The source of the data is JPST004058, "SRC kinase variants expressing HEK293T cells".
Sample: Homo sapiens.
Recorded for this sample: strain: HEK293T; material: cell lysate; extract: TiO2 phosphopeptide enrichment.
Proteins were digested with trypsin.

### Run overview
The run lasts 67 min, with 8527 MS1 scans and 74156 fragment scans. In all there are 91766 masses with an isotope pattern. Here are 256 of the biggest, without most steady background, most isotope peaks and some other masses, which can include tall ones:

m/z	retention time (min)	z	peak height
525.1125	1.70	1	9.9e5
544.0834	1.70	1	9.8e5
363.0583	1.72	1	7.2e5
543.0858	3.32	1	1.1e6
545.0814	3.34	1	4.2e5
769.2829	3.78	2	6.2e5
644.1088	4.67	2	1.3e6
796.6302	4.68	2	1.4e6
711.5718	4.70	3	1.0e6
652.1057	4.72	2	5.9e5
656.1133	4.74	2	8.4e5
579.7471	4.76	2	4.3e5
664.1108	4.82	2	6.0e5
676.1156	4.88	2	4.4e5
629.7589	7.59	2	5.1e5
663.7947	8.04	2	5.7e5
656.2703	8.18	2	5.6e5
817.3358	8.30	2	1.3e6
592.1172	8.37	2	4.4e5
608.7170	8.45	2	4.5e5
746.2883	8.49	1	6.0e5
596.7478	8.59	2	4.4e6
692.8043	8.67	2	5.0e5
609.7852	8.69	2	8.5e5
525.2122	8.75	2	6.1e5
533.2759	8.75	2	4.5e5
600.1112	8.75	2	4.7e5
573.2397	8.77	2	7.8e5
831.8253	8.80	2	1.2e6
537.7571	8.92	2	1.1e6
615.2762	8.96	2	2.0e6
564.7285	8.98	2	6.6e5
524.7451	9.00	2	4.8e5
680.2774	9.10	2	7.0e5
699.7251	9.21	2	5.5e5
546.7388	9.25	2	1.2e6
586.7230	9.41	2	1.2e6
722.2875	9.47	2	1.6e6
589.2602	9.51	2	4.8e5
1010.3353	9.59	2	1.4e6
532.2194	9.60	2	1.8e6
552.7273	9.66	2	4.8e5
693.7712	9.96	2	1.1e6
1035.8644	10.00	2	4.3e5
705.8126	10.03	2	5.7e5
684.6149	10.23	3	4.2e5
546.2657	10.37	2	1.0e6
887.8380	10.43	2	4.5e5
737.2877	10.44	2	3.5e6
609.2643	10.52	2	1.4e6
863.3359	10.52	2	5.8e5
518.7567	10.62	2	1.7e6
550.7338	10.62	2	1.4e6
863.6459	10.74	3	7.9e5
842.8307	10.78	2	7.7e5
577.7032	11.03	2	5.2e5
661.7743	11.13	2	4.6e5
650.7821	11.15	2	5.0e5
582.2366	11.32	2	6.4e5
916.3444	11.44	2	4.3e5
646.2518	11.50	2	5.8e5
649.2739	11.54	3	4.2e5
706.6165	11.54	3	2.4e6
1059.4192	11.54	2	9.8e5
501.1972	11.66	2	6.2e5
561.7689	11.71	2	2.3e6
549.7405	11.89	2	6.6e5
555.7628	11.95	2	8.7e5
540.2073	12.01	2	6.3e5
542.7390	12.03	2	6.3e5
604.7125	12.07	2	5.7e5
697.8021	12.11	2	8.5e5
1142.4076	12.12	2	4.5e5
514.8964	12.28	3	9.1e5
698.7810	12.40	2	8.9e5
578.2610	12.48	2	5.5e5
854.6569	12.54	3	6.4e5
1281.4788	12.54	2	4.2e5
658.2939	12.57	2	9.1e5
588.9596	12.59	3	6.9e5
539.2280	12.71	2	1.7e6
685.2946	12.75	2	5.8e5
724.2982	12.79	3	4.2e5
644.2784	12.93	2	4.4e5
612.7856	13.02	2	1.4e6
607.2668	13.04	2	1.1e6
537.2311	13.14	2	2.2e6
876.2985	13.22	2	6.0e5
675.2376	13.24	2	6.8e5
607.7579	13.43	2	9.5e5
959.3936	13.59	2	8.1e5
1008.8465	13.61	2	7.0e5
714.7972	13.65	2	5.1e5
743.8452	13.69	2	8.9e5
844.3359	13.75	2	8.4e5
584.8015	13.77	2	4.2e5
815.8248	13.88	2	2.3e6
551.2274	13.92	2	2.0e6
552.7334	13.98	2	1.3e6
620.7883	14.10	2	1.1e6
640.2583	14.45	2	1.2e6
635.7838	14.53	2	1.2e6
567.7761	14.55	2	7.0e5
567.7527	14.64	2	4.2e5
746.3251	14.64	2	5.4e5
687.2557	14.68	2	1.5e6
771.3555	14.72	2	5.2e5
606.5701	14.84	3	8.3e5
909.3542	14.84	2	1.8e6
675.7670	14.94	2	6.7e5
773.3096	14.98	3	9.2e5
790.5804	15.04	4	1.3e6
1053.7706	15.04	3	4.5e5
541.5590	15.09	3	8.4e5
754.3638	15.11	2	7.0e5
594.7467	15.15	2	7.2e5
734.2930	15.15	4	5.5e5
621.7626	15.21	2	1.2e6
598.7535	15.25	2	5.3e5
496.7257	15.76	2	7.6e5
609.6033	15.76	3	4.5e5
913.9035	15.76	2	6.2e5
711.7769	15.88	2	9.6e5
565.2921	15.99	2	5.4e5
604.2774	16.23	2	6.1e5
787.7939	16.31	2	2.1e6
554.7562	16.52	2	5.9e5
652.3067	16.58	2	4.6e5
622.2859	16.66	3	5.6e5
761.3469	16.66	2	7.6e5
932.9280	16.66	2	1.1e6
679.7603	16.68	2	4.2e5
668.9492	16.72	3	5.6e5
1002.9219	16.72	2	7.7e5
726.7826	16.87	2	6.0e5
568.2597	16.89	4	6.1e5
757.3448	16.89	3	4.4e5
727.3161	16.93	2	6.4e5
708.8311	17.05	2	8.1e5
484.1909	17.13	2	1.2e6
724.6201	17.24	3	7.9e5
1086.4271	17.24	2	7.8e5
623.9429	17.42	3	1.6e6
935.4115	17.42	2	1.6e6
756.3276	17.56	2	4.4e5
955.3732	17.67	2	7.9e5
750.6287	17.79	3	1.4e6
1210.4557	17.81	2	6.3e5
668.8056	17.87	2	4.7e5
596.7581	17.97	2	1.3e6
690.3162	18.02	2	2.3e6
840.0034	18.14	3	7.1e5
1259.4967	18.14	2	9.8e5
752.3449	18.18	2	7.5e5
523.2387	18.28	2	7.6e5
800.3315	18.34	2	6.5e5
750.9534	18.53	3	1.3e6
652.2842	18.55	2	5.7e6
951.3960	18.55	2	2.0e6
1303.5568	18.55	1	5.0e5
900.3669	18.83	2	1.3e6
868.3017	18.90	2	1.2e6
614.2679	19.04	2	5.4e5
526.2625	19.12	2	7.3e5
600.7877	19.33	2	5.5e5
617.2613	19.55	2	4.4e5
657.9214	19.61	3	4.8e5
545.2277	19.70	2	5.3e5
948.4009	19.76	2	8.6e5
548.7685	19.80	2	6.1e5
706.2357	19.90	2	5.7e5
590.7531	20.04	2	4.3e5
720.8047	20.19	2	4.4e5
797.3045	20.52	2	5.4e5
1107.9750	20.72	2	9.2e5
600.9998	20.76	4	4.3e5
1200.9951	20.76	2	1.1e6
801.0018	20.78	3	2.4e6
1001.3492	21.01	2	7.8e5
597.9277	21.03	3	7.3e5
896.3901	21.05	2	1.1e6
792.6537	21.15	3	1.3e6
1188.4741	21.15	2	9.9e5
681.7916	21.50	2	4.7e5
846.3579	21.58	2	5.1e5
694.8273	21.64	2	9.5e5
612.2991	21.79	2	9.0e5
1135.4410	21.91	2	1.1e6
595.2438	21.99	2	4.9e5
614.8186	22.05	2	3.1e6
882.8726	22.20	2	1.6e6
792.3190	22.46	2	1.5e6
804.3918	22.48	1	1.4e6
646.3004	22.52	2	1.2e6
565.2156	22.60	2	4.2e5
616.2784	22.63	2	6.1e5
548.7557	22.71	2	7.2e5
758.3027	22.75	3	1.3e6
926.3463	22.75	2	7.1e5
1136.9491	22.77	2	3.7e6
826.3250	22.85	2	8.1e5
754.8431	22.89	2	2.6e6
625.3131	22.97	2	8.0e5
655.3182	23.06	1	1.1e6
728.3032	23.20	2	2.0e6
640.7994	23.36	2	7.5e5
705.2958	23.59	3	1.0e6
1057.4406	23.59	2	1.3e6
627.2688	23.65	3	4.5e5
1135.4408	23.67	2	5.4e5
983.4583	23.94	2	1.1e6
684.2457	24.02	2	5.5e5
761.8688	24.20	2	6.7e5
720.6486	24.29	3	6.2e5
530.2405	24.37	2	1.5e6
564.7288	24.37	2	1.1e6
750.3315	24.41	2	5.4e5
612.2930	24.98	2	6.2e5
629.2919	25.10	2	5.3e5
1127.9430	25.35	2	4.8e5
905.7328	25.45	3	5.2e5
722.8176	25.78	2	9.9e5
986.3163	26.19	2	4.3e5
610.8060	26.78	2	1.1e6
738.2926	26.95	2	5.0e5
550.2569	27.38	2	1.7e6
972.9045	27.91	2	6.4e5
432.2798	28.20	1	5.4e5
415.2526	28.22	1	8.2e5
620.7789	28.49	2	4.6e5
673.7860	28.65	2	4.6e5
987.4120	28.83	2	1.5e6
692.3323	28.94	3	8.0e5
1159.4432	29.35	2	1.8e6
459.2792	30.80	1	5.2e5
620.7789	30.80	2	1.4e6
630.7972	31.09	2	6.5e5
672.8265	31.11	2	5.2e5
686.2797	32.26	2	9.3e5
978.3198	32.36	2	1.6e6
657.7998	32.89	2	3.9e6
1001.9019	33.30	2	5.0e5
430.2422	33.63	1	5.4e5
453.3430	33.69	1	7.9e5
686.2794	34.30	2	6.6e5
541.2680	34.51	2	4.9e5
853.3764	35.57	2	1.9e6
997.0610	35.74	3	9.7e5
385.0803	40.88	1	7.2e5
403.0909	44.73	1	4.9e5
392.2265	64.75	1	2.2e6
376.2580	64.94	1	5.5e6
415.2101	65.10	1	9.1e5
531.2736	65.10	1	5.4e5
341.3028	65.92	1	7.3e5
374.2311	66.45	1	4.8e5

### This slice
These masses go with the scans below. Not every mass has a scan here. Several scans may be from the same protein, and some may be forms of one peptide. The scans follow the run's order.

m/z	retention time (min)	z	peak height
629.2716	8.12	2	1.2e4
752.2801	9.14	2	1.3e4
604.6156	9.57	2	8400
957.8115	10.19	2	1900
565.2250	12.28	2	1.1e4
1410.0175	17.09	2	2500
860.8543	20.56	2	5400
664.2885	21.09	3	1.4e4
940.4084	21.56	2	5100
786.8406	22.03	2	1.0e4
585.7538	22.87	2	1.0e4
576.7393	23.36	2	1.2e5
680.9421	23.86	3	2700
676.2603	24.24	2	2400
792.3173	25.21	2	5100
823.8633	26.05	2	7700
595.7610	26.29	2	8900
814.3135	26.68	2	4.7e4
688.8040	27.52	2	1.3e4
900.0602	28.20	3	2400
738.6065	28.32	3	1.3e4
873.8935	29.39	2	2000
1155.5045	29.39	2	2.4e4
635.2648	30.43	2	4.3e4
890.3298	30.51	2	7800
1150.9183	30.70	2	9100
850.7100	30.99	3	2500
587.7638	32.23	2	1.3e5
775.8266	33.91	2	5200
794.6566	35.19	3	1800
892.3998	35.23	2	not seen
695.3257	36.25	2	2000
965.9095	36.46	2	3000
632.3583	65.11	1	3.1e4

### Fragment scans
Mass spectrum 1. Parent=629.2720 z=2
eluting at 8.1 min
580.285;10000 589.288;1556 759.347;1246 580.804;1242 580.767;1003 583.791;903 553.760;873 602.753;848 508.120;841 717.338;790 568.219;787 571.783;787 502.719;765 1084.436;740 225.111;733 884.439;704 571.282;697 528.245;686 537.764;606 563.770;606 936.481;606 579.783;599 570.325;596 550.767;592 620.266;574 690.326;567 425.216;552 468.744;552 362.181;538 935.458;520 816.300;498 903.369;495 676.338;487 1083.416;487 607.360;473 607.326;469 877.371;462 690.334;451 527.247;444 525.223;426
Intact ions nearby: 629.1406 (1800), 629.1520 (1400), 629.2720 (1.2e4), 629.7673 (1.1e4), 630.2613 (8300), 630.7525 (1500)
Likeliest peptide: SHSIQHS[+79.9663]PER (confident, 98%)
Source protein: Bcl-2-associated transcription factor 1 (BCLAF1, Q9NYF8)
Identified fragments:
568.219	y4
425.216	b4
690.334	b6
1083.416	b9
816.300	y6-NH3
935.458	y8-H3PO4
759.347	b7-H3PO4
580.285	precursor-H3PO4²⁺
620.266	precursor-H2O²⁺

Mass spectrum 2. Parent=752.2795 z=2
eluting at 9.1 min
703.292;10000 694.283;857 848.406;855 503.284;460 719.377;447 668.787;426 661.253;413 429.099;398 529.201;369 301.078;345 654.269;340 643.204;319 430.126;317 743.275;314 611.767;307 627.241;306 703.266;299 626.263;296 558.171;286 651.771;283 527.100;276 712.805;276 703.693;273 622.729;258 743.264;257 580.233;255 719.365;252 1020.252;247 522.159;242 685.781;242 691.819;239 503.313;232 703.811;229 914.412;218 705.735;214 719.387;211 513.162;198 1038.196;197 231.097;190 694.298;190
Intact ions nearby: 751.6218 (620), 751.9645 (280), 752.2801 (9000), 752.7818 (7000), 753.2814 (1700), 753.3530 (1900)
Likeliest peptide: S[+79.9663]DDEEESEEAKR (fairly confident, 85%); else none of these (doubtful, 15%)
Source protein: Elongation factor 1-beta (EEF1B2, P24534)
Identified fragments:
719.365	y6
848.406	y7
527.100	b4
558.171	b5-H3PO4
703.292	precursor-H3PO4²⁺
743.275	precursor-H2O²⁺

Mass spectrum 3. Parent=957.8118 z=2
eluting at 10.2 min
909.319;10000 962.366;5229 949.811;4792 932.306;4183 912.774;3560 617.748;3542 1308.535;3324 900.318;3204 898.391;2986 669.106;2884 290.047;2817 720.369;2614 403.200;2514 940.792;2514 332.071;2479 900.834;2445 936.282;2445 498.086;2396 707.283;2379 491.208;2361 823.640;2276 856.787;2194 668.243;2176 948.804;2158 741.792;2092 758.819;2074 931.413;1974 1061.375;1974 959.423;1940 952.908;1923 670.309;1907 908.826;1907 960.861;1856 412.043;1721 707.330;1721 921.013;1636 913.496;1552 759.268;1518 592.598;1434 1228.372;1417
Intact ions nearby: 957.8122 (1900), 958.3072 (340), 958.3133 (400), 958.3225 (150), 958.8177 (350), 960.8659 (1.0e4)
Likeliest peptide: SDVQEES[+79.9663]EGS[+79.9663]DTDDNK (tentative, 40%); else S[+79.9663]DVQEESEGS[+79.9663]DTDDNK (doubtful, 30%); else S[+79.9663]DVQEES[+79.9663]EGSDTDDNK (doubtful, 15%)
Source protein: Tyrosine-protein kinase BAZ1B (BAZ1B, Q9UIG0)
Identified fragments for the first candidate:
491.208	y4
707.283	y6
856.787	y14²⁺
962.366	y9-H3PO4
908.826	precursor-H3PO4²⁺
948.804	precursor-H2O²⁺

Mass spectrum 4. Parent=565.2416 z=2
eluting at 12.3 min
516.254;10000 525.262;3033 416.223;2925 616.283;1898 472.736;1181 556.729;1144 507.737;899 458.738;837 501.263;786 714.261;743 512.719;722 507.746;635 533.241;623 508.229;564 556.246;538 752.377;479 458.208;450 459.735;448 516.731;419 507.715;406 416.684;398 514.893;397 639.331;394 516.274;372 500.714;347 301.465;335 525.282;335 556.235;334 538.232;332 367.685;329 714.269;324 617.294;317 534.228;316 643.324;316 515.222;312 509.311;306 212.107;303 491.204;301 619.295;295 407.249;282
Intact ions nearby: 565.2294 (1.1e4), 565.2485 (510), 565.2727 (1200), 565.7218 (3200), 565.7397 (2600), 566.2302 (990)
Likeliest peptide: DFNRT[+79.9663]PGSR (fairly confident, 90%)
Source protein: Pumilio homolog 2 (PUM2, Q8TB72)
Identified fragments:
416.223	y4
507.737	y8²⁺
533.241	b4
714.261	b5
458.738	y8-H3PO4²⁺
616.283	b5-H3PO4
516.254	precursor-H3PO4²⁺
556.235	precursor-H2O²⁺
556.729	precursor-NH3²⁺

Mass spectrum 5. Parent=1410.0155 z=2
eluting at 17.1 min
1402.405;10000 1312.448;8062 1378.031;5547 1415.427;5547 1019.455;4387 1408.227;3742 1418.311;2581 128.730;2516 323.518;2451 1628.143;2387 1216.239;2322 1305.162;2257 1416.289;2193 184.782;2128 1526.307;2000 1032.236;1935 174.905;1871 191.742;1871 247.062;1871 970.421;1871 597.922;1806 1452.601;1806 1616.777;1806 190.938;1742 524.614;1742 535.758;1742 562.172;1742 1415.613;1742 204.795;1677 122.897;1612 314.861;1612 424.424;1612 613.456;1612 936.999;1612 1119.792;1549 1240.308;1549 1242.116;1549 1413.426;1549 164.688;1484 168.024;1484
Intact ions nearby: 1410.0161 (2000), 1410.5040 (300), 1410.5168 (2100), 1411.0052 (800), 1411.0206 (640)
Likeliest peptide: T[+79.9663]C[+57.0215]EERPAEDGSDEEDPDSM[+15.9949]EAPTR (tentative, 45%); else TC[+57.0215]EERPAEDGS[+79.9663]DEEDPDSM[+15.9949]EAPTR (doubtful, 15%); else none of these (tentative, 40%)
Source protein: WD repeat-containing protein 55 (WDR55, Q9H6Y2), if the peptide is right
Identified fragments for the first candidate:
1019.455	y9
1312.448	b11

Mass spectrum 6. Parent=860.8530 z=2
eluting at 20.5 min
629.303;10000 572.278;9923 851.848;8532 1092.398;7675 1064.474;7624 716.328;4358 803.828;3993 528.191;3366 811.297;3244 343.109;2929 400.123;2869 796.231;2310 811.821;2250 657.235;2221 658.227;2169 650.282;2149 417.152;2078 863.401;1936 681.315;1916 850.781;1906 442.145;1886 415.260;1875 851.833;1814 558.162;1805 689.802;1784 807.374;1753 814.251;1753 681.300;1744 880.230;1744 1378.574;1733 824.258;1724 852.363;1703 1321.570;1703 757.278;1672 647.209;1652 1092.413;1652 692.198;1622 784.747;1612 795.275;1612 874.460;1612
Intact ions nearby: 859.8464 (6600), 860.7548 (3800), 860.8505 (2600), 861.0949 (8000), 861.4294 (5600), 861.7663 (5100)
Likeliest peptide: VY[+79.9663]GQESGGFSGPGENR (confident, 99%)
Source protein: RNA-binding protein EWS (EWSR1, Q01844)
Identified fragments:
572.278	y5
629.303	y6
716.328	y7
863.401	y8
1064.474	y11
1321.570	y13
1378.574	y14
689.802	y14²⁺
343.109	b2
400.123	b3
528.191	b4
657.235	b5
1092.398	b10
681.300	y14-NH3²⁺
851.848	precursor-H2O²⁺
558.162	internal Y[+79.9663]GQE

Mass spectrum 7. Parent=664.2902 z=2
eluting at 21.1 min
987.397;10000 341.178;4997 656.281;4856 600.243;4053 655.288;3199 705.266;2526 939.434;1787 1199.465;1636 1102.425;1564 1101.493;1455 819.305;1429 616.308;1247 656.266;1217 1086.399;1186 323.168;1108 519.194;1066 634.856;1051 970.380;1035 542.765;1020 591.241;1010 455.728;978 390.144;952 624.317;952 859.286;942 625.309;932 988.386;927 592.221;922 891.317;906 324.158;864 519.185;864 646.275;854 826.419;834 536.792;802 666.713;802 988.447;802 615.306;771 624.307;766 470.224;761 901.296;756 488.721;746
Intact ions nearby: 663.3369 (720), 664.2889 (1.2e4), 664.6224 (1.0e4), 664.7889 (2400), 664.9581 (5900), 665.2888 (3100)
Likeliest peptide: KPDPANWEY[+79.9663]K (confident, 99%)
Source protein: Nuclear exosome regulator NRDE2 (NRDE2, Q9H7Z3)
Identified fragments:
390.144	y2
519.185	y3
705.266	y4
819.305	y5
987.397	y7
1102.425	y8
1199.465	y9
600.243	y9²⁺
341.178	b3
591.241	b9²⁺
970.380	y7-NH3
323.168	b3-H2O
324.158	b3-NH3
615.306	precursor-H3PO4²⁺
655.288	precursor-H2O²⁺

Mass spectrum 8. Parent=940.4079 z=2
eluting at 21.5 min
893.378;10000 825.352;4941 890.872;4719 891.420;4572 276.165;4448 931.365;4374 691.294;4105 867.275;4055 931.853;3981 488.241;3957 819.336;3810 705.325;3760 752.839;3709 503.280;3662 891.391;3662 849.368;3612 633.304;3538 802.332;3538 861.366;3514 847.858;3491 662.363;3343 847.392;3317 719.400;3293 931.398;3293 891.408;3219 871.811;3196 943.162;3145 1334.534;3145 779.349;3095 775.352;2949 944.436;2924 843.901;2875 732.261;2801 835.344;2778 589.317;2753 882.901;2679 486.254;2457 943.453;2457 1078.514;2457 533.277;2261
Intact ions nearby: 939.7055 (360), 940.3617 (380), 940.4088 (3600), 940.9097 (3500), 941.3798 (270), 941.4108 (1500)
Likeliest peptide: PLS[+79.9663]PAGSSQEAADTPDTR (doubtful, 35%); else PLSPAGSS[+79.9663]QEAADTPDTR (doubtful, 15%); else PLSPAGS[+79.9663]SQEAADTPDTR (doubtful, 15%); else PLSPAGSSQEAADT[+79.9663]PDTR (doubtful, 5%); else none of these (doubtful, 30%)
Source protein: Probable splicing factor YJU2B (YJU2B, P13994), if the peptide is right
Identified fragments for the first candidate:
276.165	y2
488.241	y4
775.352	y7
835.344	y16²⁺
1078.514	b12-H3PO4
891.420	precursor-H3PO4²⁺
931.398	precursor-H2O²⁺

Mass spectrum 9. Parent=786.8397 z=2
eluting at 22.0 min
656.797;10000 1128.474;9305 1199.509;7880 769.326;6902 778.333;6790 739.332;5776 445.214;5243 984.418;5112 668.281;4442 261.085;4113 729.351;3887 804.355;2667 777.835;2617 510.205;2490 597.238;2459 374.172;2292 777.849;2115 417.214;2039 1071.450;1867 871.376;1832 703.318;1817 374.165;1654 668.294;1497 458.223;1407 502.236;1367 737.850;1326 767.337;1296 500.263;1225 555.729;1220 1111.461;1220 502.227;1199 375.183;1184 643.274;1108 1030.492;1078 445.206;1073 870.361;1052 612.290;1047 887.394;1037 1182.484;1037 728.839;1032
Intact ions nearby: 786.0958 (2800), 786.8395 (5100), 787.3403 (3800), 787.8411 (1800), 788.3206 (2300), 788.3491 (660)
Likeliest peptide: MELAGSNTTASS[+79.9663]PAR (fairly confident, 95%); else MELAGSNTTAS[+79.9663]SPAR (doubtful, 5%)
Source protein: Bromodomain adjacent to zinc finger domain protein 2A (BAZ2A, Q9UIF9)
Identified fragments for the first candidate:
510.205	y4
597.238	y5
668.281	y6
769.326	y7
870.361	y8
984.418	y9
1071.450	y10
1128.474	y11
1199.509	y12
656.797	y13²⁺
374.172	b3
445.214	b4
502.236	b5
703.318	b7
804.355	b8
1030.492	y11-H3PO4
1111.461	y11-NH3
555.729	y11-H2O²⁺
1182.484	y12-NH3
887.394	b9-H2O
417.214	a4
737.850	precursor-H3PO4²⁺
777.835	precursor-H2O²⁺
778.333	precursor-NH3²⁺

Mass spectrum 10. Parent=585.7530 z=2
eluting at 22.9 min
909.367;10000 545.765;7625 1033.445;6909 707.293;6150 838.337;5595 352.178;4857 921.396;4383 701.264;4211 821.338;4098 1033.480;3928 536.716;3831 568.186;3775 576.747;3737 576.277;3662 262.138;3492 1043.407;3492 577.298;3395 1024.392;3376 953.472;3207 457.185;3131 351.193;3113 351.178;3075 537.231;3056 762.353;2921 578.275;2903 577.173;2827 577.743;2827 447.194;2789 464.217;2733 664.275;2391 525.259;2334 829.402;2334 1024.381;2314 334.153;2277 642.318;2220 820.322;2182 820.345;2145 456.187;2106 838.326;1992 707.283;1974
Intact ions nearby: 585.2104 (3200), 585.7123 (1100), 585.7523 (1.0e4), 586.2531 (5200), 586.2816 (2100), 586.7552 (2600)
Likeliest peptide: HNVY[+79.9663]IMADK (confident, 99%)
Source protein: Green fluorescent protein (GFP, P42212, Aequorea victoria)
Identified fragments:
262.138	y2
464.217	y4
577.298	y5
820.322	y6
1033.445	y8
351.178	b3
707.293	b5
838.337	b6
909.367	b7
1024.392	b8
447.194	y4-NH3
334.153	b3-NH3
577.173	b4-NH3
576.747	precursor-H2O²⁺
456.187	internal VY[+79.9663]I

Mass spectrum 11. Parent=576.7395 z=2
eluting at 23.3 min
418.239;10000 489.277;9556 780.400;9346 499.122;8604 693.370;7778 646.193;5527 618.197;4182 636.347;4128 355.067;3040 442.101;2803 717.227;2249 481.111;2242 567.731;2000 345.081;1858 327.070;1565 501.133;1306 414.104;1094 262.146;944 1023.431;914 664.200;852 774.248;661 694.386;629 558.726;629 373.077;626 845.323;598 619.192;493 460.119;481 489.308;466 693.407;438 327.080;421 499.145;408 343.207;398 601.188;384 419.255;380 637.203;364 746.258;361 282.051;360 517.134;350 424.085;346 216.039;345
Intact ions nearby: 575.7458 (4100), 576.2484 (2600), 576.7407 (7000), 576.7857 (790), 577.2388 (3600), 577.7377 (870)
Likeliest peptide: EY[+79.9663]SGFAGVSR (confident, 99%)
Source protein: Bcl-2-associated transcription factor 1 (BCLAF1, Q9NYF8)
Identified fragments:
262.146	y2
418.239	y4
489.277	y5
636.347	y6
693.370	y7
780.400	y8
1023.431	y9
373.077	b2
460.119	b3
517.134	b4
664.200	b5
343.207	y3-H2O
355.067	b2-H2O
442.101	b3-H2O
499.122	b4-H2O
646.193	b5-H2O
717.227	b6-H2O
774.248	b7-H2O
345.081	a2
567.731	precursor-H2O²⁺

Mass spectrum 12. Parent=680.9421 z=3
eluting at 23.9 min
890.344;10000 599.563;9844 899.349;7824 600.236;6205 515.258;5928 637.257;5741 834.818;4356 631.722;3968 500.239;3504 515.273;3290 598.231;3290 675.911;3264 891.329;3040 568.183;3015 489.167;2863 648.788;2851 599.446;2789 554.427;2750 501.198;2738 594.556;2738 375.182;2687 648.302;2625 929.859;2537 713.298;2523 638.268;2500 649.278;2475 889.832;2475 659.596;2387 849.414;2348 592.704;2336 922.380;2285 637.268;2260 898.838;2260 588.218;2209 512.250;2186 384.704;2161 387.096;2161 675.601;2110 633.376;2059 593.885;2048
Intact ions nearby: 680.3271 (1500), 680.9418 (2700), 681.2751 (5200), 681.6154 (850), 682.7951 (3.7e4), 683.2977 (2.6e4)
Likeliest peptide: MLQY[+79.9663]EC[+57.0215]HPQVC[+57.0215]PAGDR (fairly confident, 90%)
Source protein: Histone-lysine N-methyltransferase NSD3 (NSD3, Q9BZ95)
Identified fragments:
515.258	y5
500.239	y9²⁺
648.788	y11²⁺
713.298	y12²⁺
834.818	y13²⁺
898.838	y14²⁺
599.563	y14³⁺
889.832	y14-H2O²⁺
890.344	y14-NH3²⁺

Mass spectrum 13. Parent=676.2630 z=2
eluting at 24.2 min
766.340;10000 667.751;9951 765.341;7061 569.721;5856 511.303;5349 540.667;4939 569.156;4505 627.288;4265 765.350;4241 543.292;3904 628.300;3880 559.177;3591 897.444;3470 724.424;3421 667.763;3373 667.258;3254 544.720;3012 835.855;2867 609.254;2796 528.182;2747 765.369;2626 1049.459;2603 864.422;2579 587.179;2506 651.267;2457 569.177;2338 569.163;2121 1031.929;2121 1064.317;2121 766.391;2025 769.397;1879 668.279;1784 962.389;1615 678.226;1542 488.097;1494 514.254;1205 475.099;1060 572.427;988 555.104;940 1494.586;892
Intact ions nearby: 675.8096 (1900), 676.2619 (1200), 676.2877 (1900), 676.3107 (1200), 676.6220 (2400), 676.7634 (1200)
Likeliest peptide: EY[+79.9663]DVPY[+79.9663]HIR (confident, 99%)
Source protein: DNA polymerase epsilon catalytic subunit A (POLE, Q07864)
Identified fragments:
668.279	y4
765.341	y5
864.422	y6
488.097	b3
587.179	b4
1064.317	b7
651.267	y4-NH3
569.163	b4-H2O
559.177	a4
667.258	precursor-H2O²⁺
667.751	precursor-NH3²⁺
667.763	precursor-H2O²⁺ M+1

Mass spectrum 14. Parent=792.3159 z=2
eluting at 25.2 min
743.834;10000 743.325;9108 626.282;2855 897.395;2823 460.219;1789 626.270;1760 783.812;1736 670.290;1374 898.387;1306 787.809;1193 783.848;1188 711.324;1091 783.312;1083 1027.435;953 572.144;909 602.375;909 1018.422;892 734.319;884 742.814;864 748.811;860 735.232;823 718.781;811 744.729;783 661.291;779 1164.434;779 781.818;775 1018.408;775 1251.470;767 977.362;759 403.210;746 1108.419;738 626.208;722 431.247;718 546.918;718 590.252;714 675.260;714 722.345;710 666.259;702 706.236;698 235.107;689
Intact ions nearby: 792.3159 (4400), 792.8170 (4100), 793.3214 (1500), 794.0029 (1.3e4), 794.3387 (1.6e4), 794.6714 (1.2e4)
Likeliest peptide: FSVS[+79.9663]GEGEGDATYGK (fairly confident, 90%)
Source protein: Green fluorescent protein (GFP, P42212, Aequorea victoria)
Identified fragments:
711.324	y7
897.395	y9
675.260	y13²⁺
718.781	y14²⁺
235.107	b2
626.282	y13-H3PO4²⁺
666.259	y13-H2O²⁺
460.219	b5-H3PO4
1018.408	b11-H3PO4
743.325	precursor-H3PO4²⁺
783.312	precursor-H2O²⁺
783.812	precursor-NH3²⁺
743.834	precursor-H3PO4²⁺ M+1

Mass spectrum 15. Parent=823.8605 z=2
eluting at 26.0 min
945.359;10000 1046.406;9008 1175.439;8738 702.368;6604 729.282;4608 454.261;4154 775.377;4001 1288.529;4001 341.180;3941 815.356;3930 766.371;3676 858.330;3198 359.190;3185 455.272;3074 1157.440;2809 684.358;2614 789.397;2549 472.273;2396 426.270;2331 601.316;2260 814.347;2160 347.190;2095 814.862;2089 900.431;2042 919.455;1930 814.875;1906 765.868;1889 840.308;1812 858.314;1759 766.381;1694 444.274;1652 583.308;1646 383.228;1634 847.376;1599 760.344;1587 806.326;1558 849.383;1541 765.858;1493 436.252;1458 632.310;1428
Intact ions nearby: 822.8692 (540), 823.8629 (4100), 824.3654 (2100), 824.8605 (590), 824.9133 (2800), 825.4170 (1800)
Likeliest peptide: ASLSLETSESS[+79.9663]QEAK (leaning, 75%); else ASLSLETSES[+79.9663]SQEAK (doubtful, 25%)
Source protein: Inositol hexakisphosphate kinase 1 (IP6K1, Q92551)
Identified fragments for the first candidate:
347.190	y3
729.282	y6
858.330	y7
945.359	y8
1046.406	y9
1175.439	y10
1288.529	y11
359.190	b4
472.273	b5
601.316	b6
702.368	b7
789.397	b8
760.344	y7-H3PO4
840.308	y7-H2O
847.376	y8-H3PO4
1157.440	y10-H2O
341.180	b4-H2O
454.261	b5-H2O
583.308	b6-H2O
684.358	b7-H2O
900.431	b9-H2O
814.862	precursor-H2O²⁺
815.356	precursor-NH3²⁺

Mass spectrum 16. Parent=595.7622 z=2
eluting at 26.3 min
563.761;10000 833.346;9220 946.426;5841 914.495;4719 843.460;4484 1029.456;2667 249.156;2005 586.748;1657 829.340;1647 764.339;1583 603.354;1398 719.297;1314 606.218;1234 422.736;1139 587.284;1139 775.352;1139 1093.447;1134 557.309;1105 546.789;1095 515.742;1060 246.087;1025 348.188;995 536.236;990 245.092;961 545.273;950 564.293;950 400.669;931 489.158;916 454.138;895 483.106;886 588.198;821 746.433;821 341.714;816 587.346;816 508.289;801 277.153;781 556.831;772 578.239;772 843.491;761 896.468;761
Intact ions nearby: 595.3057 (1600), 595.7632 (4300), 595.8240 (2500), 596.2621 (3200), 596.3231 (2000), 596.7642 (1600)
Likeliest peptide: PM[+15.9949]INLY[+79.9663]TDK (confident, 99%)
Source protein: TATA-binding protein-associated factor 2N (TAF15, Q92804)
Identified fragments:
606.218	y4
719.297	y5
833.346	y6
946.426	y7
1093.447	y8
245.092	b2
588.198	y4-H2O
1029.456	y8-CH4SO
764.339	b6-CH4SO
563.761	precursor-CH4SO²⁺
586.748	precursor-H2O²⁺

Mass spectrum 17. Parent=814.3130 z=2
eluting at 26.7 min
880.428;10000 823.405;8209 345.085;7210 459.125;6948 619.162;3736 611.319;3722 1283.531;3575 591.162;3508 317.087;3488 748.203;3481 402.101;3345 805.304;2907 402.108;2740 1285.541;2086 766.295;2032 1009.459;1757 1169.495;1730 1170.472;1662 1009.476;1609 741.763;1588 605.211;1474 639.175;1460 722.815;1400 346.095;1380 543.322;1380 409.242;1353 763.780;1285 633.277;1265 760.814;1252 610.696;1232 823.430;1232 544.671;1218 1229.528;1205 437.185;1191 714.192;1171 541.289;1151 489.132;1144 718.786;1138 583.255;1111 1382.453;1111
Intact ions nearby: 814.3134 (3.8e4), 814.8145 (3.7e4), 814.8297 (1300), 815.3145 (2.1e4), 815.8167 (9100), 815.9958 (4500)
Likeliest peptide: TY[+79.9663]GGC[+57.0215]EGPDAMYVK (confident, 99%)
Source protein: Elongin-C (ELOC, Q15369)
Identified fragments:
409.242	y3
611.319	y5
823.405	y7
880.428	y8
1009.459	y9
1169.495	y10
1283.531	y12
763.780	y13²⁺
345.085	b2
402.108	b3
459.125	b4
619.162	b5
748.203	b6
1382.453	b12
633.277	y12-H2O²⁺
317.087	a2
591.162	a5
805.304	precursor-H2O²⁺

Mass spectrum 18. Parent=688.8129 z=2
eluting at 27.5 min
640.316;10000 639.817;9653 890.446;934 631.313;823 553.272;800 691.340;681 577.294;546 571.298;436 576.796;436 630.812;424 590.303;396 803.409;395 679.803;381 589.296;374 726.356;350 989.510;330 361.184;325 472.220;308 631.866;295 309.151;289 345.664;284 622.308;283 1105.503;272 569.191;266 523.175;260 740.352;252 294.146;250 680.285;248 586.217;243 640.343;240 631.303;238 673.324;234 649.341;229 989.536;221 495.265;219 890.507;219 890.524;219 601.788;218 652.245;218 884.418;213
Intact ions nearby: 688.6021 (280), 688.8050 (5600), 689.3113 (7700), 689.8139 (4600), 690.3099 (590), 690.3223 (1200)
Likeliest peptide: AAEHQTTS[+79.9663]PVQK (doubtful, 25%); else none of these (leaning, 75%)
Source protein: Zinc finger protein 551 (ZNF551, Q7Z340), if the peptide is right
Identified fragments:
1105.503	y9
639.817	precursor-H3PO4²⁺
679.803	precursor-H2O²⁺
640.316	precursor-H3PO4²⁺ M+1

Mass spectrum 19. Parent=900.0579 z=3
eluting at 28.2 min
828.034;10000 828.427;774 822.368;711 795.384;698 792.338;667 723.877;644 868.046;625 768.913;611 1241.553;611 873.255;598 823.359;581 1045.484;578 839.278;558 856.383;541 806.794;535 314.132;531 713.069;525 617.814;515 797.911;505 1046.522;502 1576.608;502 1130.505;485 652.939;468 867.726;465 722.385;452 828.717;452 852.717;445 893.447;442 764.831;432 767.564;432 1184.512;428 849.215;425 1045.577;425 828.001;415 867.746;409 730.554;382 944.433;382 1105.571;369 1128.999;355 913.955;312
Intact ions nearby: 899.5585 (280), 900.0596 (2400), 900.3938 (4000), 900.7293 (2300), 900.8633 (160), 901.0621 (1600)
Likeliest peptide: SEPQSPTEELSEAETES[+79.9663]KPQTEGK (doubtful, 30%); else SEPQSPTEELSEAETESKPQT[+79.9663]EGK (doubtful, 10%); else SEPQS[+79.9663]PTEELSEAETESKPQTEGK (doubtful, 10%); else SEPQSPTEELSEAET[+79.9663]ESKPQTEGK (doubtful, 5%); else none of these (tentative, 45%)
Source protein: Sorting nexin-19 (SNX19, Q92543), if the peptide is right
Identified fragments for the first candidate:
1184.512	y10
1128.999	y20²⁺
1241.553	y22²⁺
828.034	y22³⁺
314.132	b3
856.383	b8
792.338	y14-NH3²⁺

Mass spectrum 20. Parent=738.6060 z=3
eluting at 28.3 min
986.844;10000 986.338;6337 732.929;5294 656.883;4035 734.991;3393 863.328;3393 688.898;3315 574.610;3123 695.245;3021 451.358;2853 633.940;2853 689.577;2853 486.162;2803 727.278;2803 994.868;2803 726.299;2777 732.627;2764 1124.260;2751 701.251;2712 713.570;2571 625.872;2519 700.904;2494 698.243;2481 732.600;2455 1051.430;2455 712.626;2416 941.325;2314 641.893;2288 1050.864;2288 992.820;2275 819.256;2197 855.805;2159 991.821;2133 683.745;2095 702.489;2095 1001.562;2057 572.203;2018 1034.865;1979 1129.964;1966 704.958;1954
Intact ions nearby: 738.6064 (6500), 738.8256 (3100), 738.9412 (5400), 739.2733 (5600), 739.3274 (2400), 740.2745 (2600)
Likeliest peptide: LEY[+79.9663]NY[+79.9663]NSHNVY[+79.9663]IMADK (doubtful, 25%); else none of these (leaning, 75%)
Source protein: Green fluorescent protein (GFP, P42212, Aequorea victoria), if the peptide is right
Identified fragments:
986.338	y14²⁺
1050.864	y15²⁺
486.162	b3
819.256	b11²⁺
941.325	b13²⁺
732.600	precursor-H2O³⁺
732.929	precursor-NH3³⁺
986.844	y14²⁺ M+1

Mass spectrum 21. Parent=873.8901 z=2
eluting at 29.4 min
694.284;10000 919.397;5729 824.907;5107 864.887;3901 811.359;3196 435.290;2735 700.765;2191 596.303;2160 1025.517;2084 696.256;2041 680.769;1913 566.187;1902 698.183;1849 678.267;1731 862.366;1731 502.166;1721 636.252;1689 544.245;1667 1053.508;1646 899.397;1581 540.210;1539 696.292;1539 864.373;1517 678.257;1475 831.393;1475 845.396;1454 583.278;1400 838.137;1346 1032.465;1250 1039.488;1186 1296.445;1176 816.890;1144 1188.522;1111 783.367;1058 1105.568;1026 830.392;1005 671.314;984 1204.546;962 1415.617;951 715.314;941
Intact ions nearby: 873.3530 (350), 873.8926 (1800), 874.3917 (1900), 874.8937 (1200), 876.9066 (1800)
Likeliest peptide: PVSMENGLGPAPGS[+79.9663]PEK (fairly confident, 90%)
Source protein: Zinc finger protein 385A (ZNF385A, Q96PM9)
Identified fragments:
540.210	y4
694.284	y6
862.366	y8
919.397	y9
544.245	b5
715.314	b7
1053.508	b11
596.303	y6-H3PO4
1105.568	y12-H3PO4
811.359	b8-NH3
1025.517	a11
824.907	precursor-H3PO4²⁺
864.887	precursor-H2O²⁺

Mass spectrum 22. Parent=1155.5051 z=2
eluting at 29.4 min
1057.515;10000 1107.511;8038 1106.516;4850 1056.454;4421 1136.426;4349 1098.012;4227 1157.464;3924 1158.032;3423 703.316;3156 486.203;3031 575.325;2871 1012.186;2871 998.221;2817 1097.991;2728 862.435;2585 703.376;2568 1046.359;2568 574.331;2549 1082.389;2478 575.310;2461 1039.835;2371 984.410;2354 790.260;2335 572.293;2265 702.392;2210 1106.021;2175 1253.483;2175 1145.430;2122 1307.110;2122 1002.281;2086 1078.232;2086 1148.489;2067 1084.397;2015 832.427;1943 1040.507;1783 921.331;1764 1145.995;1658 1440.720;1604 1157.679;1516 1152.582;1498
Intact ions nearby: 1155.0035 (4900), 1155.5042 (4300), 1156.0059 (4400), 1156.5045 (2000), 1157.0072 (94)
Likeliest peptide: no reliable match

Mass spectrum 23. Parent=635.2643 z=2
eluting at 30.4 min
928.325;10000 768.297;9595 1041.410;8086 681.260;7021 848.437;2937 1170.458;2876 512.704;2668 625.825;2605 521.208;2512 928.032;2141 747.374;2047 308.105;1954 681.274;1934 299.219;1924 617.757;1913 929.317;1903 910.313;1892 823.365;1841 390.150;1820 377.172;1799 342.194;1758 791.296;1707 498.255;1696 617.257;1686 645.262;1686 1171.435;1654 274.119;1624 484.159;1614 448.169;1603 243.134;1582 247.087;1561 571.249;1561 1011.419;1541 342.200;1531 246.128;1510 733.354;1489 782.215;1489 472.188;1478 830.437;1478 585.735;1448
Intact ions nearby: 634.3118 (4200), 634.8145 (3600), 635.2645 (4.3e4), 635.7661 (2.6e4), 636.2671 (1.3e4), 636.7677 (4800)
Likeliest peptide: VELC[+57.0215]SFSGY[+79.9663]K (confident, 99%)
Source protein: Large ribosomal subunit protein eL24 (RPL24, P83731)
Identified fragments:
390.150	y2
681.260	y5
768.297	y6
928.325	y7
1041.410	y8
521.208	y8²⁺
1170.458	y9
585.735	y9²⁺
342.200	b3
823.365	b7
910.313	y7-H2O
512.704	y8-NH3²⁺
571.249	b5-H2O
243.134	internal EL
246.128	internal LC[+57.0215]-CO
274.119	internal LC[+57.0215]

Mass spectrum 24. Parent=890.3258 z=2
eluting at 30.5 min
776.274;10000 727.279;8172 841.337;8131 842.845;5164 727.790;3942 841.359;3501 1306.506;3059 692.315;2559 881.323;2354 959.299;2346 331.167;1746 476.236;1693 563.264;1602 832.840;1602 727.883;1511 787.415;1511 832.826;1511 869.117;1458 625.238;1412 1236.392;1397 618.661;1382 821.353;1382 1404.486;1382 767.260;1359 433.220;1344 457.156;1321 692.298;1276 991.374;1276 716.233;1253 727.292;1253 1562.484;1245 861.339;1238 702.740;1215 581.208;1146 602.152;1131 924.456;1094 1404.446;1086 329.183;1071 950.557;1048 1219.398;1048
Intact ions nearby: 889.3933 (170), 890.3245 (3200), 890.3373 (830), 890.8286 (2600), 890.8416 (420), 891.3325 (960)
Likeliest peptide: DLFGS[+79.9663]DDEEESEEAK (confident, 99%)
Source protein: Elongation factor 1-beta (EEF1B2, P24534)
Identified fragments:
476.236	y4
563.264	y5
692.315	y6
821.353	y7
1404.486	y12
702.740	y12²⁺
776.274	y13²⁺
832.826	y14²⁺
959.299	b8
1562.484	b13
329.183	y3-H2O
625.238	y11-H3PO4²⁺
1306.506	y12-H3PO4
727.279	y13-H3PO4²⁺
767.260	y13-H2O²⁺
861.339	b8-H3PO4
841.337	precursor-H3PO4²⁺
881.323	precursor-H2O²⁺

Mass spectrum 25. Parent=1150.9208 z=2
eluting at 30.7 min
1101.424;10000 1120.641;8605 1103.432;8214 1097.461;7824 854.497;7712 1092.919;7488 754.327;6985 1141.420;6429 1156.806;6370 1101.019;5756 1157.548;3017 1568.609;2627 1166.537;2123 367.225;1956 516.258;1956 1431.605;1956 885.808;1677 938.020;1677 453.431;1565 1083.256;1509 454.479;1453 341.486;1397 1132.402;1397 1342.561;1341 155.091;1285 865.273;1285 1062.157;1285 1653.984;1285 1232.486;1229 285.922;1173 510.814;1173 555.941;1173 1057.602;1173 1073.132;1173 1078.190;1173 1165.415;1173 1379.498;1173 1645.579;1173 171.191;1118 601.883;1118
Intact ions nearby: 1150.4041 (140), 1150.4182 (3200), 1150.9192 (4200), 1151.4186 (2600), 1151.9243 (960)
Likeliest peptide: not identified

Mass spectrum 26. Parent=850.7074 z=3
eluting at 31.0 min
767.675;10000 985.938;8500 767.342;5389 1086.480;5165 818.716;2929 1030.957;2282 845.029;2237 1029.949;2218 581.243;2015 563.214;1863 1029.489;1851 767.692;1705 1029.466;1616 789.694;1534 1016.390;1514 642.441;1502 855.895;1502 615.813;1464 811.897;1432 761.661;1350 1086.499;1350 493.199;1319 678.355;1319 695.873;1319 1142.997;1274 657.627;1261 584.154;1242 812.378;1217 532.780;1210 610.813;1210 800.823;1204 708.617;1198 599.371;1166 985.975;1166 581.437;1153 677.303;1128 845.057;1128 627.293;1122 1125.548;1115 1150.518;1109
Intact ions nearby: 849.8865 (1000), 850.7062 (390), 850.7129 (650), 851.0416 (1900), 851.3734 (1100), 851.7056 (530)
Likeliest peptide: SYQNSPSSDDGIRPLPEY[+79.9663]STEK (tentative, 45%); else SYQNSPSS[+79.9663]DDGIRPLPEYSTEK (doubtful, 5%); else SYQNSPS[+79.9663]SDDGIRPLPEYSTEK (doubtful, 5%); else none of these (tentative, 45%)
Source protein: Mediator of RNA polymerase II transcription subunit 1 (MED1, Q15648), if the peptide is right
Identified fragments for the first candidate:
985.938	y17²⁺
1029.466	y18²⁺
1086.480	y19²⁺
1150.518	y20²⁺
767.342	y20³⁺
493.199	b4
563.214	b5-NH3
845.029	precursor-NH3³⁺
767.675	y20³⁺ M+1

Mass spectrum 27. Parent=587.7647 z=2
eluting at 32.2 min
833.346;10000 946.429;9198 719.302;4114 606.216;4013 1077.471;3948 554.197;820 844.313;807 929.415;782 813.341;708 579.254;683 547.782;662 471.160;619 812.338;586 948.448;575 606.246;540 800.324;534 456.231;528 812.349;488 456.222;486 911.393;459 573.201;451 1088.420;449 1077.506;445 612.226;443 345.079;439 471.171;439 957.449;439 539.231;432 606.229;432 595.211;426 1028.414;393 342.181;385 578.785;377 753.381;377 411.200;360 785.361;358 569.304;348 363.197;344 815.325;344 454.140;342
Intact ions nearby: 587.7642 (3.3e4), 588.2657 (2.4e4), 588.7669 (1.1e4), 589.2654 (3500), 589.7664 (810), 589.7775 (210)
Against scan 16, the neutral mass is about 16.00 Da lighter. Shared peaks include scan 16's y4, y5, y6 and y7. Shifted by that mass: scan 16's y8 to 1077.471.
Likeliest peptide: PMINLY[+79.9663]TDK (confident, 99%)
Source protein: TATA-binding protein-associated factor 2N (TAF15, Q92804)
Identified fragments:
606.216	y4
719.302	y5
833.346	y6
946.429	y7
1077.471	y8
539.231	y8²⁺
342.181	b3
456.231	b4
569.304	b5
812.338	b6
1028.414	b8
815.325	y6-H2O
929.415	y7-NH3
579.254	precursor-NH3²⁺
471.160	internal NLY[+79.9663]

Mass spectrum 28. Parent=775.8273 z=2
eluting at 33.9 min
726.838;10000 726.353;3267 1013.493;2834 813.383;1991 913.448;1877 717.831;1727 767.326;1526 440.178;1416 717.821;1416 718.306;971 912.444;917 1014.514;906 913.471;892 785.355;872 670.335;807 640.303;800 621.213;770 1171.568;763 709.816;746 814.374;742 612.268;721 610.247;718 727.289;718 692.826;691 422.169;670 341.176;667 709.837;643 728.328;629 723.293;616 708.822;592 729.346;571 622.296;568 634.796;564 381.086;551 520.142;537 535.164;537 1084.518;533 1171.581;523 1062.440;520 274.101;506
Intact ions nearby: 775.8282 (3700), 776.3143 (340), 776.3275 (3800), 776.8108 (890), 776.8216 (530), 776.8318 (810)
Likeliest peptide: S[+79.9663]PDSATVSGYDIMK (fairly confident, 95%)
Source protein: Myosin phosphatase Rho-interacting protein (MPRIP, Q6WCQ1)
Identified fragments:
726.353	y6
813.383	y7
912.444	y8
1013.493	y9
1084.518	y10
1171.568	y11
634.796	y12-H2O²⁺
440.178	b5-H3PO4
520.142	b5-H2O
640.303	b7-H3PO4
1062.440	b11-H3PO4
726.838	precursor-H3PO4²⁺
767.326	precursor-NH3²⁺
274.101	internal DSA

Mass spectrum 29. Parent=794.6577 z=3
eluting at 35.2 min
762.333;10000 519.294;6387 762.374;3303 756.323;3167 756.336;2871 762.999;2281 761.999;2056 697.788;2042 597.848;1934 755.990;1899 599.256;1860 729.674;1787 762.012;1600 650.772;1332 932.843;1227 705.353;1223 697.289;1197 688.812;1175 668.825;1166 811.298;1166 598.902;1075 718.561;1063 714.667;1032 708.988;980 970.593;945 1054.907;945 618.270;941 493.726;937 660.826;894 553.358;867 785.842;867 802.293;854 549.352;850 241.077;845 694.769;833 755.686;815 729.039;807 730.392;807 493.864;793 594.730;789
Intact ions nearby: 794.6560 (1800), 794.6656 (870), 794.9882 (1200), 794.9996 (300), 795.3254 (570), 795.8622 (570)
Likeliest peptide: QDKPMDTS[+79.9663]VLS[+79.9663]EEGGEPFQK (tentative, 40%); else QDKPMDT[+79.9663]SVLS[+79.9663]EEGGEPFQK (doubtful, 15%); else none of these (tentative, 45%)
Source protein: TP53-binding protein 1 (TP53BP1, Q12888), if the peptide is right
Identified fragments for the first candidate:
519.294	y4
705.353	y6
762.374	y7
650.772	y11²⁺
697.289	b6-H2O
802.293	b13-NH3²⁺
761.999	precursor-H3PO4³⁺

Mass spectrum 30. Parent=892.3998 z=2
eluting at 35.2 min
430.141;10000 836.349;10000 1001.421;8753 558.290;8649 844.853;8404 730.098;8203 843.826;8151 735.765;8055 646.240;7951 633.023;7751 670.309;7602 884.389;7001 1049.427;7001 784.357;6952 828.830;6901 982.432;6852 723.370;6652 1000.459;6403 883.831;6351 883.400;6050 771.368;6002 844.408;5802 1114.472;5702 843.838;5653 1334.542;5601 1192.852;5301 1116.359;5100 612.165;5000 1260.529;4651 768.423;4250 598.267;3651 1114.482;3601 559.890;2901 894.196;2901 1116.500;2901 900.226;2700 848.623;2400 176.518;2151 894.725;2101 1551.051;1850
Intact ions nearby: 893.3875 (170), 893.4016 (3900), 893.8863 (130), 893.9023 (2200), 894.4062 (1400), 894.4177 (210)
Likeliest peptide: SVY[+79.9663]QLLSENPPDGER (tentative, 55%); else none of these (tentative, 45%)
Source protein: THO complex subunit 1 (THOC1, Q96FV9), if the peptide is right
Identified fragments:
670.309	y6
430.141	b3
784.357	b6
1114.482	b9
982.432	b8-H2O
883.400	precursor-H2O²⁺

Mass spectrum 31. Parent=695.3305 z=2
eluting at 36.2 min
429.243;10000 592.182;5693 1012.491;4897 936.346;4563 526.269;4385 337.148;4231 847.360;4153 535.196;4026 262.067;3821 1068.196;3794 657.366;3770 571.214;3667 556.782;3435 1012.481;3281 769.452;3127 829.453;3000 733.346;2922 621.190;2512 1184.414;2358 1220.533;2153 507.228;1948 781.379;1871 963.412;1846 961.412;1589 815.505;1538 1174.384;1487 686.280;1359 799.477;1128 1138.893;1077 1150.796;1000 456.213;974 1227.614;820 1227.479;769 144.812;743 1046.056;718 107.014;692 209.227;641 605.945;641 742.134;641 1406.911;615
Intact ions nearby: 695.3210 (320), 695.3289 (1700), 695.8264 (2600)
Likeliest peptide: YDVY[+79.9663]LINPQGK (fairly confident, 90%)
Source protein: Methyl-CpG-binding protein 2 (MECP2, P51608)
Identified fragments:
429.243	y4
769.452	y7
1012.491	y8
621.190	b4
847.360	b6
961.412	b7
571.214	internal DVY[+79.9663]L

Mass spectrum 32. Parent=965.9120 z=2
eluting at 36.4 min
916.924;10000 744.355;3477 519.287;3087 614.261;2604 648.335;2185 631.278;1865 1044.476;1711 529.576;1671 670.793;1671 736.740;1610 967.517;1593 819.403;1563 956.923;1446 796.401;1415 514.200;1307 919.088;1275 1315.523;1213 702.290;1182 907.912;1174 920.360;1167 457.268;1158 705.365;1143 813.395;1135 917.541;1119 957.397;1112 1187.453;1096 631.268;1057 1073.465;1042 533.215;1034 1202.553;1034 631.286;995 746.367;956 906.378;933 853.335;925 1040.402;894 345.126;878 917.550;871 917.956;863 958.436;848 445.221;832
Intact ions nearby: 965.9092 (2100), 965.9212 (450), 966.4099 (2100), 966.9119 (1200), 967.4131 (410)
Likeliest peptide: PMDTSVLS[+79.9663]EEGGEPFQK (fairly confident, 90%)
Source protein: TP53-binding protein 1 (TP53BP1, Q12888)
Identified fragments:
519.287	y4
648.335	y5
705.365	y6
1187.453	y10
631.278	b6
744.355	b7
1040.402	b9
1202.553	y11-H3PO4
514.200	b5-H2O
813.395	b8-H3PO4
916.924	precursor-H3PO4²⁺
956.923	precursor-H2O²⁺
957.397	precursor-NH3²⁺

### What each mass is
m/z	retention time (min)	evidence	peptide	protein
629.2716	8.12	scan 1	SHSIQHS[+79.9663]PER	BCLAF1
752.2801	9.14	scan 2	S[+79.9663]DDEEESEEAKR	EEF1B2
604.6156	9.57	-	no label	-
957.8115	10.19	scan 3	SDVQEES[+79.9663]EGS[+79.9663]DTDDNK (site uncertain)	BAZ1B
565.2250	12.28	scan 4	DFNRT[+79.9663]PGSR	PUM2
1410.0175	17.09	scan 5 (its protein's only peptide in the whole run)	T[+79.9663]C[+57.0215]EERPAEDGSDEEDPDSM[+15.9949]EAPTR (only a guess)	WDR55, if the peptide is right (rests on one peptide)
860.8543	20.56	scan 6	VY[+79.9663]GQESGGFSGPGENR	EWSR1
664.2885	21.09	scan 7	KPDPANWEY[+79.9663]K	NRDE2
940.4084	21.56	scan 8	PLS[+79.9663]PAGSSQEAADTPDTR (only a guess)	YJU2B, if the peptide is right
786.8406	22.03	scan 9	MELAGSNTTASS[+79.9663]PAR (site uncertain)	BAZ2A
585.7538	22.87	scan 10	HNVY[+79.9663]IMADK	GFP
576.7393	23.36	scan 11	EY[+79.9663]SGFAGVSR	BCLAF1
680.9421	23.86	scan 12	MLQY[+79.9663]EC[+57.0215]HPQVC[+57.0215]PAGDR	NSD3
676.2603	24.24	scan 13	EY[+79.9663]DVPY[+79.9663]HIR	POLE
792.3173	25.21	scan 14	FSVS[+79.9663]GEGEGDATYGK	GFP
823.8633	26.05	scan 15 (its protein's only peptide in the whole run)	ASLSLETSESS[+79.9663]QEAK (site uncertain)	IP6K1 (rests on one peptide)
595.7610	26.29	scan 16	PM[+15.9949]INLY[+79.9663]TDK	TAF15
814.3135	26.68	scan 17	TY[+79.9663]GGC[+57.0215]EGPDAMYVK	ELOC
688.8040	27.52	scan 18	AAEHQTTS[+79.9663]PVQK (only a guess)	ZNF551, if the peptide is right
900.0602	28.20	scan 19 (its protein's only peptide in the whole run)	SEPQSPTEELSEAETES[+79.9663]KPQTEGK (only a guess)	SNX19, if the peptide is right (rests on one peptide)
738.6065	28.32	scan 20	LEY[+79.9663]NY[+79.9663]NSHNVY[+79.9663]IMADK (only a guess)	GFP, if the peptide is right
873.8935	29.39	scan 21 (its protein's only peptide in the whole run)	PVSMENGLGPAPGS[+79.9663]PEK	ZNF385A (rests on one peptide)
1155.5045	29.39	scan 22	no label	-
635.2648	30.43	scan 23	VELC[+57.0215]SFSGY[+79.9663]K	RPL24
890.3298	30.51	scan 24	DLFGS[+79.9663]DDEEESEEAK	EEF1B2
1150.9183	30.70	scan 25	no label	-
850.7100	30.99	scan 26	SYQNSPSSDDGIRPLPEY[+79.9663]STEK (only a guess)	MED1, if the peptide is right
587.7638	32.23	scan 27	PMINLY[+79.9663]TDK	TAF15
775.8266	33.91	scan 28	S[+79.9663]PDSATVSGYDIMK	MPRIP
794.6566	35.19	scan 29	QDKPMDTS[+79.9663]VLS[+79.9663]EEGGEPFQK (only a guess)	TP53BP1, if the peptide is right
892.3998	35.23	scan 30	SVY[+79.9663]QLLSENPPDGER (uncertain)	THOC1, if the peptide is right
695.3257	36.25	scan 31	YDVY[+79.9663]LINPQGK	MECP2
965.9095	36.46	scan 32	PMDTSVLS[+79.9663]EEGGEPFQK	TP53BP1
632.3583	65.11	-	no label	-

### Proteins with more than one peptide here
- Scans 1 and 11: 2 peptides of Bcl-2-associated transcription factor 1 (BCLAF1, Q9NYF8). These scans cover residues 262-271 and 785-794 of its 920 residues.
- Scans 2 and 24: 2 peptides of Elongation factor 1-beta (EEF1B2, P24534). These scans cover residues 102-117 of its 225 residues.
- Scans 10 and 14: 2 peptides of Green fluorescent protein (GFP, P42212, Aequorea victoria). These scans cover residues 27-41 and 148-156 of its 238 residues. Scan 20 may belong here too.